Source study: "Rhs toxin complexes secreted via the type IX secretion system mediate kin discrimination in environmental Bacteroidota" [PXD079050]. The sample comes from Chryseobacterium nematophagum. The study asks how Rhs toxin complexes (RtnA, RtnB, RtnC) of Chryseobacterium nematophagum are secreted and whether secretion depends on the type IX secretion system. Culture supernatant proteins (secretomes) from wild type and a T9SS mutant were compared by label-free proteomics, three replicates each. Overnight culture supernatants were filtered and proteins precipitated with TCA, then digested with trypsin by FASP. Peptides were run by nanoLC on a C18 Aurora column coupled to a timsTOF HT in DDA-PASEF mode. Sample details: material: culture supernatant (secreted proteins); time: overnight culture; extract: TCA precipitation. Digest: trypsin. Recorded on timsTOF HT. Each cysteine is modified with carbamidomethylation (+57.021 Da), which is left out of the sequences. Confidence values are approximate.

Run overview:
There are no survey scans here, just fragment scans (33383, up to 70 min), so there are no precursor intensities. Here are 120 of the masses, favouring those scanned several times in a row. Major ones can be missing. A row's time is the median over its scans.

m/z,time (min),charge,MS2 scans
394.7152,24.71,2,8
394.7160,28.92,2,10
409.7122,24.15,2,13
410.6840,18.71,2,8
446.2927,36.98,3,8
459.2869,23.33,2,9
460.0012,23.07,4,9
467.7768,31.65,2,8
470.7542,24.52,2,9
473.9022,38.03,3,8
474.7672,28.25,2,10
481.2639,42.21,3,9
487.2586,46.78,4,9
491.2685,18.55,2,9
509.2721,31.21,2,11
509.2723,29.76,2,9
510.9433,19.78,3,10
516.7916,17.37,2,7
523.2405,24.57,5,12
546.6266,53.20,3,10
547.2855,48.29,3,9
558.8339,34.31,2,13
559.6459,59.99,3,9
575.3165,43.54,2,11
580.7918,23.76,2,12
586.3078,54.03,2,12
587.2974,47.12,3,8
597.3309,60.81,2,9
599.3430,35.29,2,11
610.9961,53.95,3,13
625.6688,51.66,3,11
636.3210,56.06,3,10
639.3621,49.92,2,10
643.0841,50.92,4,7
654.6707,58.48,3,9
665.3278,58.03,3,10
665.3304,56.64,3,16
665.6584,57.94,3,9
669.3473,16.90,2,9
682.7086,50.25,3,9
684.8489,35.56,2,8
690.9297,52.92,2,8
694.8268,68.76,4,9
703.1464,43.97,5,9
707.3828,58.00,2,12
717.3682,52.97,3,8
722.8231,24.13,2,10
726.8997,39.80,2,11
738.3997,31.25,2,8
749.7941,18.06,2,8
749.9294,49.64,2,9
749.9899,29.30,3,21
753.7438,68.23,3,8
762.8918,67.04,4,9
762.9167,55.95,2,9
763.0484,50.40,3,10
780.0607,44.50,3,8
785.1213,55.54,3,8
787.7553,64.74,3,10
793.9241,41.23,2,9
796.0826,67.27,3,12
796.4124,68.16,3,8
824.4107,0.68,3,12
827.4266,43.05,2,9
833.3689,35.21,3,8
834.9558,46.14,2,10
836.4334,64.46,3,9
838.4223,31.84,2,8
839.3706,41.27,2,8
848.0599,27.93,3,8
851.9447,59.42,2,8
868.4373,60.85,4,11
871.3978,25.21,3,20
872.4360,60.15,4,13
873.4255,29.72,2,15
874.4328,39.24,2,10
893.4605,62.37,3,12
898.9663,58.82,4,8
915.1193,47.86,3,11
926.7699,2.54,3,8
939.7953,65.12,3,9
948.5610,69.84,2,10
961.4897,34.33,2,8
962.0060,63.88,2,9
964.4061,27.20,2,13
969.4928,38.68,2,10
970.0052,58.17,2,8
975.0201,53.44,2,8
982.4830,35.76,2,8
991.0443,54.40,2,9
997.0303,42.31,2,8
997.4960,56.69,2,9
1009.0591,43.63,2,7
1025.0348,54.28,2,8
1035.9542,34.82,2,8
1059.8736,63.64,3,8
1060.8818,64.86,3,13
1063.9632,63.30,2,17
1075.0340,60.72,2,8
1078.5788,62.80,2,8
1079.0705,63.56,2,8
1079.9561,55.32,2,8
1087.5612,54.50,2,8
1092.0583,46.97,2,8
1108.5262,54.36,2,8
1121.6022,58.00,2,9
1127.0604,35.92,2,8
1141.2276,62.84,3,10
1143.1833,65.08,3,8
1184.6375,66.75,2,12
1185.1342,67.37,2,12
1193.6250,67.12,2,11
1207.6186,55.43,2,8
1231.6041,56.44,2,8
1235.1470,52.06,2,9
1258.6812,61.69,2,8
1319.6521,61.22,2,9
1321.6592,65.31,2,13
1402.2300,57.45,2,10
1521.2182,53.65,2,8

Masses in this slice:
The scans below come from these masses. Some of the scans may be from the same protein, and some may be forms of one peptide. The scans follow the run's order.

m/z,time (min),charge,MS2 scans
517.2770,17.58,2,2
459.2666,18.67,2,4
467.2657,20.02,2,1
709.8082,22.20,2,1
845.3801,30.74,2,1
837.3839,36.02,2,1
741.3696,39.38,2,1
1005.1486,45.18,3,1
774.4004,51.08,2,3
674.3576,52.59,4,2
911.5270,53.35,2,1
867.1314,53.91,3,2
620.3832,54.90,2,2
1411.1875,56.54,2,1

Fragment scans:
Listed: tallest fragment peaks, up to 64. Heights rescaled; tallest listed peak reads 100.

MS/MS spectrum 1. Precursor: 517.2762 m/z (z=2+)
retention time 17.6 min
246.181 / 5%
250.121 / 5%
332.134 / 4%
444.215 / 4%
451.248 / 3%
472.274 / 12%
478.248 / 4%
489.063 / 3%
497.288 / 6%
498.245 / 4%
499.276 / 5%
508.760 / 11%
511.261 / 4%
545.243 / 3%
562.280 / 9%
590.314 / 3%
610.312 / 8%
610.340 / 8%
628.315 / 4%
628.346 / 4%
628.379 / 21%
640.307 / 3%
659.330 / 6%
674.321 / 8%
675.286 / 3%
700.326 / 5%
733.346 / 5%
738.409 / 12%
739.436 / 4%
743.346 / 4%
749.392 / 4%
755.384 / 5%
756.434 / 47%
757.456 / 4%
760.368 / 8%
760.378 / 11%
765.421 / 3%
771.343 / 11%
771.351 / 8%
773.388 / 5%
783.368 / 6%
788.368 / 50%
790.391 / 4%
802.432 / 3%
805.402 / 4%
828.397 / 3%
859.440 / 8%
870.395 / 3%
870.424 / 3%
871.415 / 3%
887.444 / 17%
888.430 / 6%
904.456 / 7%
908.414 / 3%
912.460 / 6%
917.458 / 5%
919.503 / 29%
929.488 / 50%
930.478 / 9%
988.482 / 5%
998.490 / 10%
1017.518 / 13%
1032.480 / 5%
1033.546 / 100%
Match: NYQRPEVK - 0.99
Protein: S9 family peptidase (D1632_05005, A0A3M7LE73)
Assigned peaks: y(2) (246.181), y(4) (472.274), y(5) (628.379), y(6) (756.434), y(7) (919.503), b(4) (562.280), b(5) (659.330), b(6) (788.368), b(7) (887.444), b(7)²⁺ (444.215), y(7)-H2O²⁺ (451.248), b(4)-NH3 (545.243), b(6)-NH3 (771.343), b(7)-NH3 (870.424), a(2) (250.121), a(6) (760.378), a(7) (859.440), precursor-NH3²⁺ (508.760), precursor (1033.546), internal QRPE (511.261)

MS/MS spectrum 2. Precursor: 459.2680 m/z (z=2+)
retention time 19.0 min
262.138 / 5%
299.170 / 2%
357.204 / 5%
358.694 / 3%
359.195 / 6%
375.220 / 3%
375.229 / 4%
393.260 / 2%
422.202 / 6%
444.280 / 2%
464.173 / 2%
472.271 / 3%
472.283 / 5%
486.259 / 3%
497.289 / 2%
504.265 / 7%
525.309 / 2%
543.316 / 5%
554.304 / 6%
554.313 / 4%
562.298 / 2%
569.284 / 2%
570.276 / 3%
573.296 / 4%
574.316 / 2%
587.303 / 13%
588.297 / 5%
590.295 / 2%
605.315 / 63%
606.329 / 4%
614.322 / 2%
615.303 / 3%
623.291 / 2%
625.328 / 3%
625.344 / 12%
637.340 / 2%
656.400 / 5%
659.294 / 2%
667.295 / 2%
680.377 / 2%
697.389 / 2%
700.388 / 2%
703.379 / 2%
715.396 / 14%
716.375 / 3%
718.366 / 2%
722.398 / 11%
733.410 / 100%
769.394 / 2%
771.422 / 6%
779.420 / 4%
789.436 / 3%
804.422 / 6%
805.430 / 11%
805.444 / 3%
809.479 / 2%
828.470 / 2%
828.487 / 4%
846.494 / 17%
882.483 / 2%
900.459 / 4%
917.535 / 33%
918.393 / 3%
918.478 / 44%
Match: ALKTEIDK - 0.99
Protein: TlpA family protein disulfide reductase (D1632_04710, A0A3M7LEG8)
Assigned peaks: y(2) (262.138), y(3) (375.220), y(4) (504.265), y(5) (605.315), y(6) (733.410), y(7) (846.494), b(5) (543.316), b(6) (656.400), b(7) (771.422), y(4)-H2O (486.259), y(5)-H2O (587.303), y(5)-NH3 (588.297), y(6)-H2O (715.396), y(6)-NH3 (716.375), y(6)-NH3²⁺ (358.694), y(7)-H2O (828.487), b(5)-H2O (525.309), precursor (917.535), internal KTE (359.195)

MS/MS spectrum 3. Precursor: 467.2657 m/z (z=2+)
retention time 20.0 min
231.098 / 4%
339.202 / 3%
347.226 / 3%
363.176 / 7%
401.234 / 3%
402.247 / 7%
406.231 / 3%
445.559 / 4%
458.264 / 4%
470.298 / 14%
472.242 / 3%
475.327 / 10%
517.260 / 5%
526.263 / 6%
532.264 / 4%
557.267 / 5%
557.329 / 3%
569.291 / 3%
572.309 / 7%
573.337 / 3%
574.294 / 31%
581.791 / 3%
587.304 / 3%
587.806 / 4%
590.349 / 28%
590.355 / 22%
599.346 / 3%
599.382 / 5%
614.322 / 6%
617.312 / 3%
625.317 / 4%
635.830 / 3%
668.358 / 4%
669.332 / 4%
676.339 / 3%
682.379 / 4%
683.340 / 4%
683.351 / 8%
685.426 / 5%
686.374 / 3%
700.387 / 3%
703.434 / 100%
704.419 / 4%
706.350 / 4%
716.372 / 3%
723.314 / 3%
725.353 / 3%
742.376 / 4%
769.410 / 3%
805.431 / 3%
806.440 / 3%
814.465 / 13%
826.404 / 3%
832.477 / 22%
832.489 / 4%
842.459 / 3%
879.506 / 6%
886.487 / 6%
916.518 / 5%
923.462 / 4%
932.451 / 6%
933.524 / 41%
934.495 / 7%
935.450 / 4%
Match: TEIDKLSK - 0.99
Protein: TlpA family protein disulfide reductase (D1632_04710, A0A3M7LEG8)
Assigned peaks: y(3) (347.226), y(4) (475.327), y(5) (590.349), y(6) (703.434), y(7) (832.477), b(2) (231.098), b(5) (587.304), b(6) (700.387), y(6)-H2O (685.426), y(7)-H2O (814.465), b(5)-H2O (569.291), b(6)-H2O (682.379), b(7)-H2O (769.410), precursor-H2O²⁺ (458.264), precursor (933.524), internal IDKL (470.298)

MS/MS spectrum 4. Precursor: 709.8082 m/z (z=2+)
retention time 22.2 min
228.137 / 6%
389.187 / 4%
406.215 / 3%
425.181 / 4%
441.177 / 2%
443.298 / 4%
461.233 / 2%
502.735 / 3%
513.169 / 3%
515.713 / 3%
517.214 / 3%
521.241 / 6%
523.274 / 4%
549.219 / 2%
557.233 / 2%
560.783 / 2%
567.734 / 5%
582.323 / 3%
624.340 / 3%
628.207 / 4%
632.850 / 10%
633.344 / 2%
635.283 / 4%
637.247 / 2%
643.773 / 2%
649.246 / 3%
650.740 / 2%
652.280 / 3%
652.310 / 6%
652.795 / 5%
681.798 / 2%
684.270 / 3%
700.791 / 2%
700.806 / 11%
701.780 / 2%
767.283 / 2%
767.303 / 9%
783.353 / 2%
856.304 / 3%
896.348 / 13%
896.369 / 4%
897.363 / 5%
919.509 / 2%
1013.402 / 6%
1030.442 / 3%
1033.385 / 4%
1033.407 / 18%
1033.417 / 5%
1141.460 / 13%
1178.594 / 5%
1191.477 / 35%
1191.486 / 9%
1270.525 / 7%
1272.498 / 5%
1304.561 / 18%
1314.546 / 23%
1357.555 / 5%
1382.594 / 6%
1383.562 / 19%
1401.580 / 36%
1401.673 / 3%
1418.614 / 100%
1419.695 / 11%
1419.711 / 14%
Match: NLGTHEMDDQMK - 0.99
Protein: S9 family peptidase (D1632_05005, A0A3M7LE73)
Assigned peaks: y(3) (406.215), y(4) (521.241), y(6) (767.303), y(7) (896.348), y(8) (1033.407), y(8)²⁺ (517.214), y(9)²⁺ (567.734), y(10) (1191.477), y(11) (1304.561), y(11)²⁺ (652.795), b(2) (228.137), b(6) (652.310), b(7) (783.353), b(9) (1013.402), b(10) (1141.460), b(11) (1272.498), y(3)-NH3 (389.187), y(11)-H2O²⁺ (643.773), b(6)-NH3 (635.283), b(8)-NH3²⁺ (441.177), precursor-H2O²⁺ (700.806), precursor (1418.614), internal GTHE (425.181)

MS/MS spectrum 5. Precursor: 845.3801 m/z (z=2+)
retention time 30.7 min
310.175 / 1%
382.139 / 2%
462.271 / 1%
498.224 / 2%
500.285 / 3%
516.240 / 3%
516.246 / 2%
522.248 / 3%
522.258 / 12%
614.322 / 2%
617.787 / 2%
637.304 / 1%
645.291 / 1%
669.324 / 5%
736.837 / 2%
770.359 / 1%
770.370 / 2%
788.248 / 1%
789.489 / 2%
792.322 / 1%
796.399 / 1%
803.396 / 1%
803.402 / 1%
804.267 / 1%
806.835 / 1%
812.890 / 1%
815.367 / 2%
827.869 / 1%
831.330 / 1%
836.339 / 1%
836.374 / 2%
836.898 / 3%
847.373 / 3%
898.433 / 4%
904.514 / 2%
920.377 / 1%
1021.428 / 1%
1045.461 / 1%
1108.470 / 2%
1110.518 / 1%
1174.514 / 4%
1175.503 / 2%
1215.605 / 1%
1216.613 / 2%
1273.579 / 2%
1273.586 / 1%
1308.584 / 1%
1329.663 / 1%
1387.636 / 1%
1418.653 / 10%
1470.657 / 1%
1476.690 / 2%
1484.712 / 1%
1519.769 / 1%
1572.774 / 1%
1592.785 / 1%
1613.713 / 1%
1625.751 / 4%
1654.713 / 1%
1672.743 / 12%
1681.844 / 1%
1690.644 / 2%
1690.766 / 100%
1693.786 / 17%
Match: SNTNVEM(ox)GATFPDYK - 0.99
Protein: TlpA family protein disulfide reductase (D1632_04710, A0A3M7LEG8)
Assigned peaks: y(2) (310.175), y(4) (522.258), y(5) (669.324), y(6) (770.370), y(8) (898.433), y(9) (1045.461), y(10) (1174.514), y(11) (1273.579), y(11)²⁺ (637.304), y(12) (1387.636), b(5) (516.240), b(6) (645.291), b(7) (792.322), b(9) (920.377), b(10) (1021.428), y(10)-CH4SO (1110.518), y(13)-H2O (1470.657), b(5)-H2O (498.224), b(8)-H2O (831.330), precursor-H2O²⁺ (836.374)

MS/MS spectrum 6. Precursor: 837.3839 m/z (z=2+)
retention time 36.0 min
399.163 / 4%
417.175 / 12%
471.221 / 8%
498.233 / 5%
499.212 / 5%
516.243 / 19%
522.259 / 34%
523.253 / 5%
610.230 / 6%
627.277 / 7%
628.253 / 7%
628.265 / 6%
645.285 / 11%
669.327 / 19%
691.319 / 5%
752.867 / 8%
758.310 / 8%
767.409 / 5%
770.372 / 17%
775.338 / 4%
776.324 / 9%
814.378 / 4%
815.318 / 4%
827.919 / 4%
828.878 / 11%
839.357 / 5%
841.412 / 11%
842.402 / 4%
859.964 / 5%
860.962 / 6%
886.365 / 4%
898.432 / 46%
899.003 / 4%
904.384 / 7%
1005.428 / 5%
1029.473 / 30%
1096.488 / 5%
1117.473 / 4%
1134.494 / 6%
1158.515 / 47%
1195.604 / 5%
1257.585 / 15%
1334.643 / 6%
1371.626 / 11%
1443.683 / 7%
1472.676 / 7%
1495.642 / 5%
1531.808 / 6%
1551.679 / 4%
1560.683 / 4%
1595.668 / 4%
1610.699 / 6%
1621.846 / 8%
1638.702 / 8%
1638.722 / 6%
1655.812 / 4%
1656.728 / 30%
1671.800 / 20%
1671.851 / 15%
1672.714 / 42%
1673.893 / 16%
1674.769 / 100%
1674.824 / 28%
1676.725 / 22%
Against scan 5, the neutral mass is about 15.99 Da lighter. Recurring here: scan 5's b(5), b(6), y(4), y(5), y(6) and y(8). Moved by the same mass: that scan's b(7) to 776.324, b(9) to 904.384, b(10) to 1005.428, y(9) to 1029.473, y(10) to 1158.515.
Match: SNTNVEMGATFPDYK - 0.99
Protein: TlpA family protein disulfide reductase (D1632_04710, A0A3M7LEG8)
Assigned peaks: y(4) (522.259), y(5) (669.327), y(6) (770.372), y(7) (841.412), y(8) (898.432), y(9) (1029.473), y(10) (1158.515), y(11) (1257.585), y(12) (1371.626), y(13) (1472.676), b(4) (417.175), b(5) (516.243), b(6) (645.285), b(7) (776.324), b(9) (904.384), b(10) (1005.428), b(4)-H2O (399.163), b(5)-H2O (498.233), b(5)-NH3 (499.212), b(6)-H2O (627.277), b(6)-NH3 (628.253), b(7)-H2O (758.310), b(11)-H2O (1134.494)

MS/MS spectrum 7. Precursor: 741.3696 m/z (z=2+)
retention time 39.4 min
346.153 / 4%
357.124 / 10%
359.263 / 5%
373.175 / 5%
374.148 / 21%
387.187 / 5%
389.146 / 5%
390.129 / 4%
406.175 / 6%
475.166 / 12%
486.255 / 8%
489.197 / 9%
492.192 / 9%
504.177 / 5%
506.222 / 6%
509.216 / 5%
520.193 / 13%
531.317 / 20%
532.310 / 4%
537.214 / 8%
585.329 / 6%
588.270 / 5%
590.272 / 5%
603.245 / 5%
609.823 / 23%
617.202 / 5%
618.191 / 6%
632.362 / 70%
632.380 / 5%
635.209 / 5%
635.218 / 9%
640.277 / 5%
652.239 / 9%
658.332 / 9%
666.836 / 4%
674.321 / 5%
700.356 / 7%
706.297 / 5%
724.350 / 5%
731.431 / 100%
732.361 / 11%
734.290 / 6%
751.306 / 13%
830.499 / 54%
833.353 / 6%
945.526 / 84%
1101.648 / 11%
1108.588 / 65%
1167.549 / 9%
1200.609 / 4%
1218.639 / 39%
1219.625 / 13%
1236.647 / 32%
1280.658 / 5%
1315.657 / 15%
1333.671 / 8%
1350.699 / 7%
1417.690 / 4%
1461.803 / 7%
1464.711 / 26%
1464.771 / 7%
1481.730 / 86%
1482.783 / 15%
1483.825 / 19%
Match: MNQYDVVTGDLVK - 0.99
Protein: S9 family peptidase (D1632_05005, A0A3M7LE73)
Assigned peaks: y(3) (359.263), y(5) (531.317), y(6) (632.362), y(7) (731.431), y(8) (830.499), y(9) (945.526), y(10) (1108.588), y(11) (1236.647), y(12) (1350.699), b(3) (374.148), b(4) (537.214), b(5) (652.239), b(6) (751.306), y(11)-H2O (1218.639), y(11)-NH3 (1219.625), y(11)-H2O²⁺ (609.823), y(12)-NH3 (1333.671), y(12)-H2O²⁺ (666.836), b(3)-NH3 (357.124), b(4)-NH3 (520.193), b(5)-NH3 (635.209), b(6)-NH3 (734.290), b(7)-NH3 (833.353), a(3) (346.153), a(4) (509.216), precursor-H2O²⁺ (732.361), precursor (1481.730), internal VTGD (373.175), internal TGDL (387.187), internal NQY (406.175), internal QYDV (506.222)

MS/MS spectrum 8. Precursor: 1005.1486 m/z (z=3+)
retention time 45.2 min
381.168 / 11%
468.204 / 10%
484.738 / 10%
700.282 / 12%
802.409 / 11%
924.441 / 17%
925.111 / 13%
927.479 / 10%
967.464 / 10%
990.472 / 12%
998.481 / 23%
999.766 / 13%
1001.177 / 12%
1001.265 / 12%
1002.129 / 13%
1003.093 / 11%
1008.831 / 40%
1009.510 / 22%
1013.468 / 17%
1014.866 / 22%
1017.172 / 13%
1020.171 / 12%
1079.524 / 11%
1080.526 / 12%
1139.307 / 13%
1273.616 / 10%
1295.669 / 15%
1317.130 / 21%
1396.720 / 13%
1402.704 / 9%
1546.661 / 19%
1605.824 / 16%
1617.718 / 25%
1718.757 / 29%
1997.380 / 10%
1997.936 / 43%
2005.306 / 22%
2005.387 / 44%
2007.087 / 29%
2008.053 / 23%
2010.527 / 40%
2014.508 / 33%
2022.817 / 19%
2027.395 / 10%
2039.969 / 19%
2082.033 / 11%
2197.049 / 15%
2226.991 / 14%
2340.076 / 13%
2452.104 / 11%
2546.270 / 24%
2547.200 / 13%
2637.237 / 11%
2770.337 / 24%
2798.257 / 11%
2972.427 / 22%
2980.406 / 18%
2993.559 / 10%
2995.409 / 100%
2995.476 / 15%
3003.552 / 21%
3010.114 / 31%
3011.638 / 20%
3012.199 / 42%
Match: GWHSSYVDTYNVHATPTYFILDANNK - 0.90
Protein: TlpA family protein disulfide reductase (D1632_04710, A0A3M7LEG8)
Assigned peaks: y(11) (1295.669), y(12) (1396.720), y(18) (2082.033), y(19) (2197.049), y(22) (2546.270), y(22)²⁺ (1273.616), y(23)²⁺ (1317.130), y(24) (2770.337), b(3) (381.168), b(4) (468.204), b(13) (1546.661), b(14) (1617.718), b(15) (1718.757), b(19) (2226.991), b(20) (2340.076), y(9)-NH3 (1080.526), b(6)-H2O (700.282)

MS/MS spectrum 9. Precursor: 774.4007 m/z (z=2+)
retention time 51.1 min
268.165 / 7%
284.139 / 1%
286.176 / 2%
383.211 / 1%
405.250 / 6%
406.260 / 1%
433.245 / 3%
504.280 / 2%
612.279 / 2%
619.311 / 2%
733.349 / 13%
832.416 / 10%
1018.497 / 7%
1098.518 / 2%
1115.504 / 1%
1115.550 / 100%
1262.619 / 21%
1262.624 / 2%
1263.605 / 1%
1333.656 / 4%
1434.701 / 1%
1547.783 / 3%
Match: ITAFPWVNDSELR - 0.99
Protein: TlpA family protein disulfide reductase (D1632_04710, A0A3M7LEG8)
Assigned peaks: y(4) (504.280), y(5) (619.311), y(6) (733.349), y(7) (832.416), y(8) (1018.497), y(9) (1115.550), y(10) (1262.619), y(11) (1333.656), y(12) (1434.701), b(3) (286.176), b(4) (433.245), y(9)-NH3 (1098.518), b(3)-H2O (268.165), a(4) (405.250), precursor (1547.783), internal PW (284.139), internal PWV (383.211), internal PWVND (612.279)

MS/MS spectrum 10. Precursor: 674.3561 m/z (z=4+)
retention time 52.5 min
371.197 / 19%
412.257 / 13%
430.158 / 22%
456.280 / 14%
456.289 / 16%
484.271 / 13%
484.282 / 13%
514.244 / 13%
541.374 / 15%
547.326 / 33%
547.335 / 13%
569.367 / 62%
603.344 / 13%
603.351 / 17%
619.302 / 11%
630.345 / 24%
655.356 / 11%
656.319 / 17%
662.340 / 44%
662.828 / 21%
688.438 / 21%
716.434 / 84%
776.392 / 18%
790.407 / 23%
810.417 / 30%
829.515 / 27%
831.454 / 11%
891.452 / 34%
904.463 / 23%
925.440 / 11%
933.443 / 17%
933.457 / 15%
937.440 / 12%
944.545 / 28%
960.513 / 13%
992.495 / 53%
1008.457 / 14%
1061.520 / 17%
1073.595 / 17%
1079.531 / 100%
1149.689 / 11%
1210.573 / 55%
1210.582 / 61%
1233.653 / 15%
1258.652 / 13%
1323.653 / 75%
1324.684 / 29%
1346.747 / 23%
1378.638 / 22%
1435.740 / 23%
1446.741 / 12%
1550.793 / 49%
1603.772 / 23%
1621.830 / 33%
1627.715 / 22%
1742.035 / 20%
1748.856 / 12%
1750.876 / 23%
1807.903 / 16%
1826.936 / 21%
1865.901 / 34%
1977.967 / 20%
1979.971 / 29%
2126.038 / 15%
Match: IKDVIFLDEANILMSTTQDGSQKK - 0.99
Protein: TlpA family protein disulfide reductase (D1632_04710, A0A3M7LEG8)
Assigned peaks: y(5) (547.326), y(6) (662.340), y(7) (790.407), y(8) (891.452), y(9) (992.495), y(10) (1079.531), y(11) (1210.573), y(12) (1323.653), y(14) (1550.793), y(15) (1621.830), y(16) (1750.876), y(17) (1865.901), y(17)²⁺ (933.443), y(19) (2126.038), b(4) (456.280), b(5) (569.367), b(6) (716.434), b(7) (829.515), b(8) (944.545), b(9) (1073.595), b(11) (1258.652), b(22)²⁺ (1210.582), y(10)-H2O (1061.520), a(5) (541.374), a(6) (688.438), internal ANIL (412.257), internal DEAN (430.158)

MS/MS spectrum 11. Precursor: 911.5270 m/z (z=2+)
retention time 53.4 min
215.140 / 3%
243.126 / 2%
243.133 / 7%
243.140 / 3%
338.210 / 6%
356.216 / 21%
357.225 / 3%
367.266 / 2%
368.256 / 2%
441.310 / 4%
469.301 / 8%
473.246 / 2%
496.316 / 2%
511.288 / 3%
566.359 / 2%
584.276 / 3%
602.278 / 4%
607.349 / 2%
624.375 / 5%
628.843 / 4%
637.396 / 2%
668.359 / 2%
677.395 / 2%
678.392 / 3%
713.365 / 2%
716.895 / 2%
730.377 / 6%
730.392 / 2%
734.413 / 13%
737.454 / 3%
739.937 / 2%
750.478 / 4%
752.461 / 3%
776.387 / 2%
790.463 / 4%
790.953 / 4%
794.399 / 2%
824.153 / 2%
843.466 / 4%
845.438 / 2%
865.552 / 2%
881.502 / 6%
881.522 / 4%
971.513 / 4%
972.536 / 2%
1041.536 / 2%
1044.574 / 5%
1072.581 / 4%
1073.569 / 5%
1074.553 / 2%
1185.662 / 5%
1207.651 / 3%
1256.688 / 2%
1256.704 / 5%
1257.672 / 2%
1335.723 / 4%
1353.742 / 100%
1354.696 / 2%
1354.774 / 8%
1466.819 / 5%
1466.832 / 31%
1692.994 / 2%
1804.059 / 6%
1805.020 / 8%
Match: ELILPALTQIKEYYK - 0.99
Protein: TlpA family protein disulfide reductase (D1632_04710, A0A3M7LEG8)
Assigned peaks: y(3) (473.246), y(4) (602.278), y(5) (730.377), y(6) (843.466), y(7) (971.513), y(8) (1072.581), y(9) (1185.662), y(10) (1256.688), y(10)²⁺ (628.843), y(11) (1353.742), y(12) (1466.832), y(13)²⁺ (790.463), y(14) (1692.994), b(2) (243.133), b(3) (356.216), b(4) (469.301), b(5) (566.359), b(6) (637.396), b(7) (750.478), y(4)-H2O (584.276), y(11)-H2O (1335.723), y(11)-H2O²⁺ (668.359), b(3)-H2O (338.210), a(2) (215.140), a(4) (441.310), internal PALTQ (511.288), internal PALTQI (624.375)

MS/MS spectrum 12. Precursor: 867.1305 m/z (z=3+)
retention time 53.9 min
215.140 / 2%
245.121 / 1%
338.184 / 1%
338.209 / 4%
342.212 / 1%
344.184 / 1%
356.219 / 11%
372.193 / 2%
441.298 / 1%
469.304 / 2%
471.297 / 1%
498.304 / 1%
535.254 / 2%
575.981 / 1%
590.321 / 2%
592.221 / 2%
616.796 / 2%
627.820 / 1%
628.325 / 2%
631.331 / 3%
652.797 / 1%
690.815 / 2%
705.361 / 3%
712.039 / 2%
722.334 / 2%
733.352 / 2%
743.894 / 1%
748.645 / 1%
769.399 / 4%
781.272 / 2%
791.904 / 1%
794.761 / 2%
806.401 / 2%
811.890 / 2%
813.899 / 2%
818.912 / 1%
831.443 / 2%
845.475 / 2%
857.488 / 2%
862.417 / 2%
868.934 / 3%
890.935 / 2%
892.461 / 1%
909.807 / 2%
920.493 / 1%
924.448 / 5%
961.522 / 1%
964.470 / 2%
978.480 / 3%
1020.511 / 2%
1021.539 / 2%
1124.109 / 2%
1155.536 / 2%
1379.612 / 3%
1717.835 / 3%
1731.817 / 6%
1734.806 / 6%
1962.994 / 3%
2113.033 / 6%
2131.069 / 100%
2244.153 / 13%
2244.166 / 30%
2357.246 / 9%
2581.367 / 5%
Relative to scan 11, this peptide measures about 777.33 Da heavier. Shared peaks include scan 11's b(3) and b(4). Moved by the same mass: scan 11's y(4) to 1379.612 (y(11) here), y(9) to 1962.994 (y(16) here), y(11) to 2131.069 (y(18) here), y(12) to 2244.153 (y(19) here).
Match: ELILPALTQIKEYYKDNTDFGK - 0.90
Protein: TlpA family protein disulfide reductase (D1632_04710, A0A3M7LEG8)
Assigned peaks: y(8) (924.448), y(11) (1379.612), y(16) (1962.994), y(18) (2131.069), y(19) (2244.153), y(20) (2357.246), b(3) (356.219), b(4) (469.304), y(9)-H2O²⁺ (535.254), y(14)-NH3 (1731.817), y(18)-H2O (2113.033), b(3)-H2O (338.209), a(2) (215.140), internal TQIK (471.297)

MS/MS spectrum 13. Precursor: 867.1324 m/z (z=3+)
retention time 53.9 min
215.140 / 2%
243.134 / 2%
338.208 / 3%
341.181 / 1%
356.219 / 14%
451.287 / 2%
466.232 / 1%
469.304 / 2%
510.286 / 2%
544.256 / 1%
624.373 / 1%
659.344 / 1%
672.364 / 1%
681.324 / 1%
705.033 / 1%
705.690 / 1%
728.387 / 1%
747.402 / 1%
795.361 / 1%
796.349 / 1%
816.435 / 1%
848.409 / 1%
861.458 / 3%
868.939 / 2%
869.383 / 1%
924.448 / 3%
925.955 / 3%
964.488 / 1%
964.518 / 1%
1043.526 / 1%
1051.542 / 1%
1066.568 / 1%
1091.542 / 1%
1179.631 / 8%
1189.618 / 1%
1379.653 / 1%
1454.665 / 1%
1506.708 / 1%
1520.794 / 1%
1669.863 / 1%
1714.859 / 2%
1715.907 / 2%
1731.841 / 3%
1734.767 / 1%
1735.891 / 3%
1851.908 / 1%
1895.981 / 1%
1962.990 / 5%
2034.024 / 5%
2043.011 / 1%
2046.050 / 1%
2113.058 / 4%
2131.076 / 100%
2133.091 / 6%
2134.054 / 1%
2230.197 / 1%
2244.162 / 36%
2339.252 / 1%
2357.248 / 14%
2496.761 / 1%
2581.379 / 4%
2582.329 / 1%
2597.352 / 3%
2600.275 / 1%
The same precursor as scan 12 and at about the same time. Shared peaks include that scan's b(3), b(4), y(8), y(16), y(18), y(19) and y(20).
Match: ELILPALTQIKEYYKDNTDFGK - 0.90
Protein: TlpA family protein disulfide reductase (D1632_04710, A0A3M7LEG8)
Assigned peaks: y(4) (466.232), y(6) (681.324), y(7) (796.349), y(8) (924.448), y(9)²⁺ (544.256), y(16) (1962.990), y(17) (2034.024), y(18) (2131.076), y(19) (2244.162), y(20) (2357.248), b(2) (243.134), b(3) (356.219), b(4) (469.304), y(14)-NH3 (1731.841), y(18)-H2O (2113.058), y(20)-H2O (2339.252), b(3)-H2O (338.208), b(20)-H2O²⁺ (1189.618), a(2) (215.140), precursor-NH3³⁺ (861.458), internal PALTQI (624.373)

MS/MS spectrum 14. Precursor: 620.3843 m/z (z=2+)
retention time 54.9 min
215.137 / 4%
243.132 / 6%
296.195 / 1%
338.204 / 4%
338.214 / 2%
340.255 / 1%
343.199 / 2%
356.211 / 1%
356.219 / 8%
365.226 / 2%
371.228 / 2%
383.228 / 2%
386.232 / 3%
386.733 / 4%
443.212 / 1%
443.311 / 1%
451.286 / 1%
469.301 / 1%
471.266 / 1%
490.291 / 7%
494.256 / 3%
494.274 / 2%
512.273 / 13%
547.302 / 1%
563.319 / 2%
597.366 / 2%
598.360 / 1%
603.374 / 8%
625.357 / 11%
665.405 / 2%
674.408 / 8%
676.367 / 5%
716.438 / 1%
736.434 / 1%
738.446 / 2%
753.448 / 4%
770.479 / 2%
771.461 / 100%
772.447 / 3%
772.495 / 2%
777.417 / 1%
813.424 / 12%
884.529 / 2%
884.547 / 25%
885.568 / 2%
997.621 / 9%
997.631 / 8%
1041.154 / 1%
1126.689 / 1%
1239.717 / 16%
Compared with scan 11, this peptide measures about 582.29 Da lighter. The peaks in common include that scan's b(2), b(3) and b(4). Moved by the same mass: scan 11's y(8) to 490.291 (y(4) here), y(9) to 603.374 (y(5) here), y(10) to 674.408 (y(6) here), y(11) to 771.461 (y(7) here), y(12) to 884.547 (y(8) here).
Match: ELILPALTQ(deam)IK - 0.95
Protein: TlpA family protein disulfide reductase (D1632_04710, A0A3M7LEG8)
Assigned peaks: y(4) (490.291), y(5) (603.374), y(6) (674.408), y(7) (771.461), y(7)²⁺ (386.232), y(8) (884.547), y(9) (997.631), b(2) (243.132), b(3) (356.219), b(4) (469.301), y(3)-H2O (371.228), y(7)-H2O (753.448), b(3)-H2O (338.204), b(4)-H2O (451.286), a(2) (215.137), internal PALT (383.228), internal PALTQ(deam) (512.273), internal PALTQ(deam)I (625.357)

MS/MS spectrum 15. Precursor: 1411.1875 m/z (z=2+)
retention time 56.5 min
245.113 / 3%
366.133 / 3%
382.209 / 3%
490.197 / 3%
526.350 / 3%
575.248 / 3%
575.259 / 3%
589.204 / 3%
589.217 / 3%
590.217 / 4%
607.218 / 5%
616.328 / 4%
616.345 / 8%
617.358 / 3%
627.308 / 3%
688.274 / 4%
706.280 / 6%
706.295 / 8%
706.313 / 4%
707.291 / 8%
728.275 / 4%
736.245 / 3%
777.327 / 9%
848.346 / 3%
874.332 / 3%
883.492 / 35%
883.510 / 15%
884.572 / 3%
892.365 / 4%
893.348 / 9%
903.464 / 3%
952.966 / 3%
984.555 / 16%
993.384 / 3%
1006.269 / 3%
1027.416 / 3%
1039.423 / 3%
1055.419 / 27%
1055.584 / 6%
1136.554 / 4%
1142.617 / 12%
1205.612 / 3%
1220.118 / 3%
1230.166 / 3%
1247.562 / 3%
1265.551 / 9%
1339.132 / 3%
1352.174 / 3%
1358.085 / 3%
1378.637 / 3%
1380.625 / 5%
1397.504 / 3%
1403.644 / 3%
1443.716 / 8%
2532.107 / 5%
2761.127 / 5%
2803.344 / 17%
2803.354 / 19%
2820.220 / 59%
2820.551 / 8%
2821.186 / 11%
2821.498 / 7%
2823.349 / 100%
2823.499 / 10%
Match: MDQTMVADYPIIDWSATPAVNQNIK - 0.99
Protein: S9 family peptidase (D1632_05005, A0A3M7LE73)
Assigned peaks: y(5) (616.345), y(8) (883.492), y(9) (984.555), y(10) (1055.584), y(11) (1142.617), y(13) (1443.716), b(5) (607.218), b(6) (706.295), b(7) (777.327), b(8) (892.365), b(9) (1055.419), b(11) (1265.551), b(12) (1378.637), b(5)-H2O (589.217), b(6)-H2O (688.274), b(8)-H2O (874.332), b(11)-H2O (1247.562), a(9) (1027.416), internal PAVN (382.209)

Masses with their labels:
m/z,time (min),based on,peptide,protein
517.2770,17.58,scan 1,NYQRPEVK,S9 family peptidase (A0A3M7LE73)
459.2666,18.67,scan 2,ALKTEIDK,TlpA family protein disulfide reductase (A0A3M7LEG8)
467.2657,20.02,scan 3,TEIDKLSK,TlpA family protein disulfide reductase (A0A3M7LEG8)
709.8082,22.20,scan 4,NLGTHEMDDQMK,S9 family peptidase (A0A3M7LE73)
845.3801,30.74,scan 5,SNTNVEM(ox)GATFPDYK,TlpA family protein disulfide reductase (A0A3M7LEG8)
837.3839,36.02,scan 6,SNTNVEMGATFPDYK,TlpA family protein disulfide reductase (A0A3M7LEG8)
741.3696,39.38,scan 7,MNQYDVVTGDLVK,S9 family peptidase (A0A3M7LE73)
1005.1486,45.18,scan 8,GWHSSYVDTYNVHATPTYFILDANNK,TlpA family protein disulfide reductase (A0A3M7LEG8)
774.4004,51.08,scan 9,ITAFPWVNDSELR,TlpA family protein disulfide reductase (A0A3M7LEG8)
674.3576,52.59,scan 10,IKDVIFLDEANILMSTTQDGSQKK,TlpA family protein disulfide reductase (A0A3M7LEG8)
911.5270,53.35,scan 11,ELILPALTQIKEYYK,TlpA family protein disulfide reductase (A0A3M7LEG8)
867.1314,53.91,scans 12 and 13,ELILPALTQIKEYYKDNTDFGK,TlpA family protein disulfide reductase (A0A3M7LEG8)
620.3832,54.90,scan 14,ELILPALTQ(deam)IK,TlpA family protein disulfide reductase (A0A3M7LEG8)
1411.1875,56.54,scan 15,MDQTMVADYPIIDWSATPAVNQNIK,S9 family peptidase (A0A3M7LE73)

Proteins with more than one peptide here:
- Scans 1, 4, 7 and 15: 4 peptides of S9 family peptidase (D1632_05005, A0A3M7LE73). These scans cover residues 204-228, 290-302, 454-461 and 548-559 of its 712 residues.
- Scans 2, 3, 5, 6, 8, 9, 10, 11, 12, 13 and 14: 9 peptides of TlpA family protein disulfide reductase (D1632_04710, A0A3M7LEG8). These scans cover residues 101-157, 289-303 and 372-410 of its 428 residues.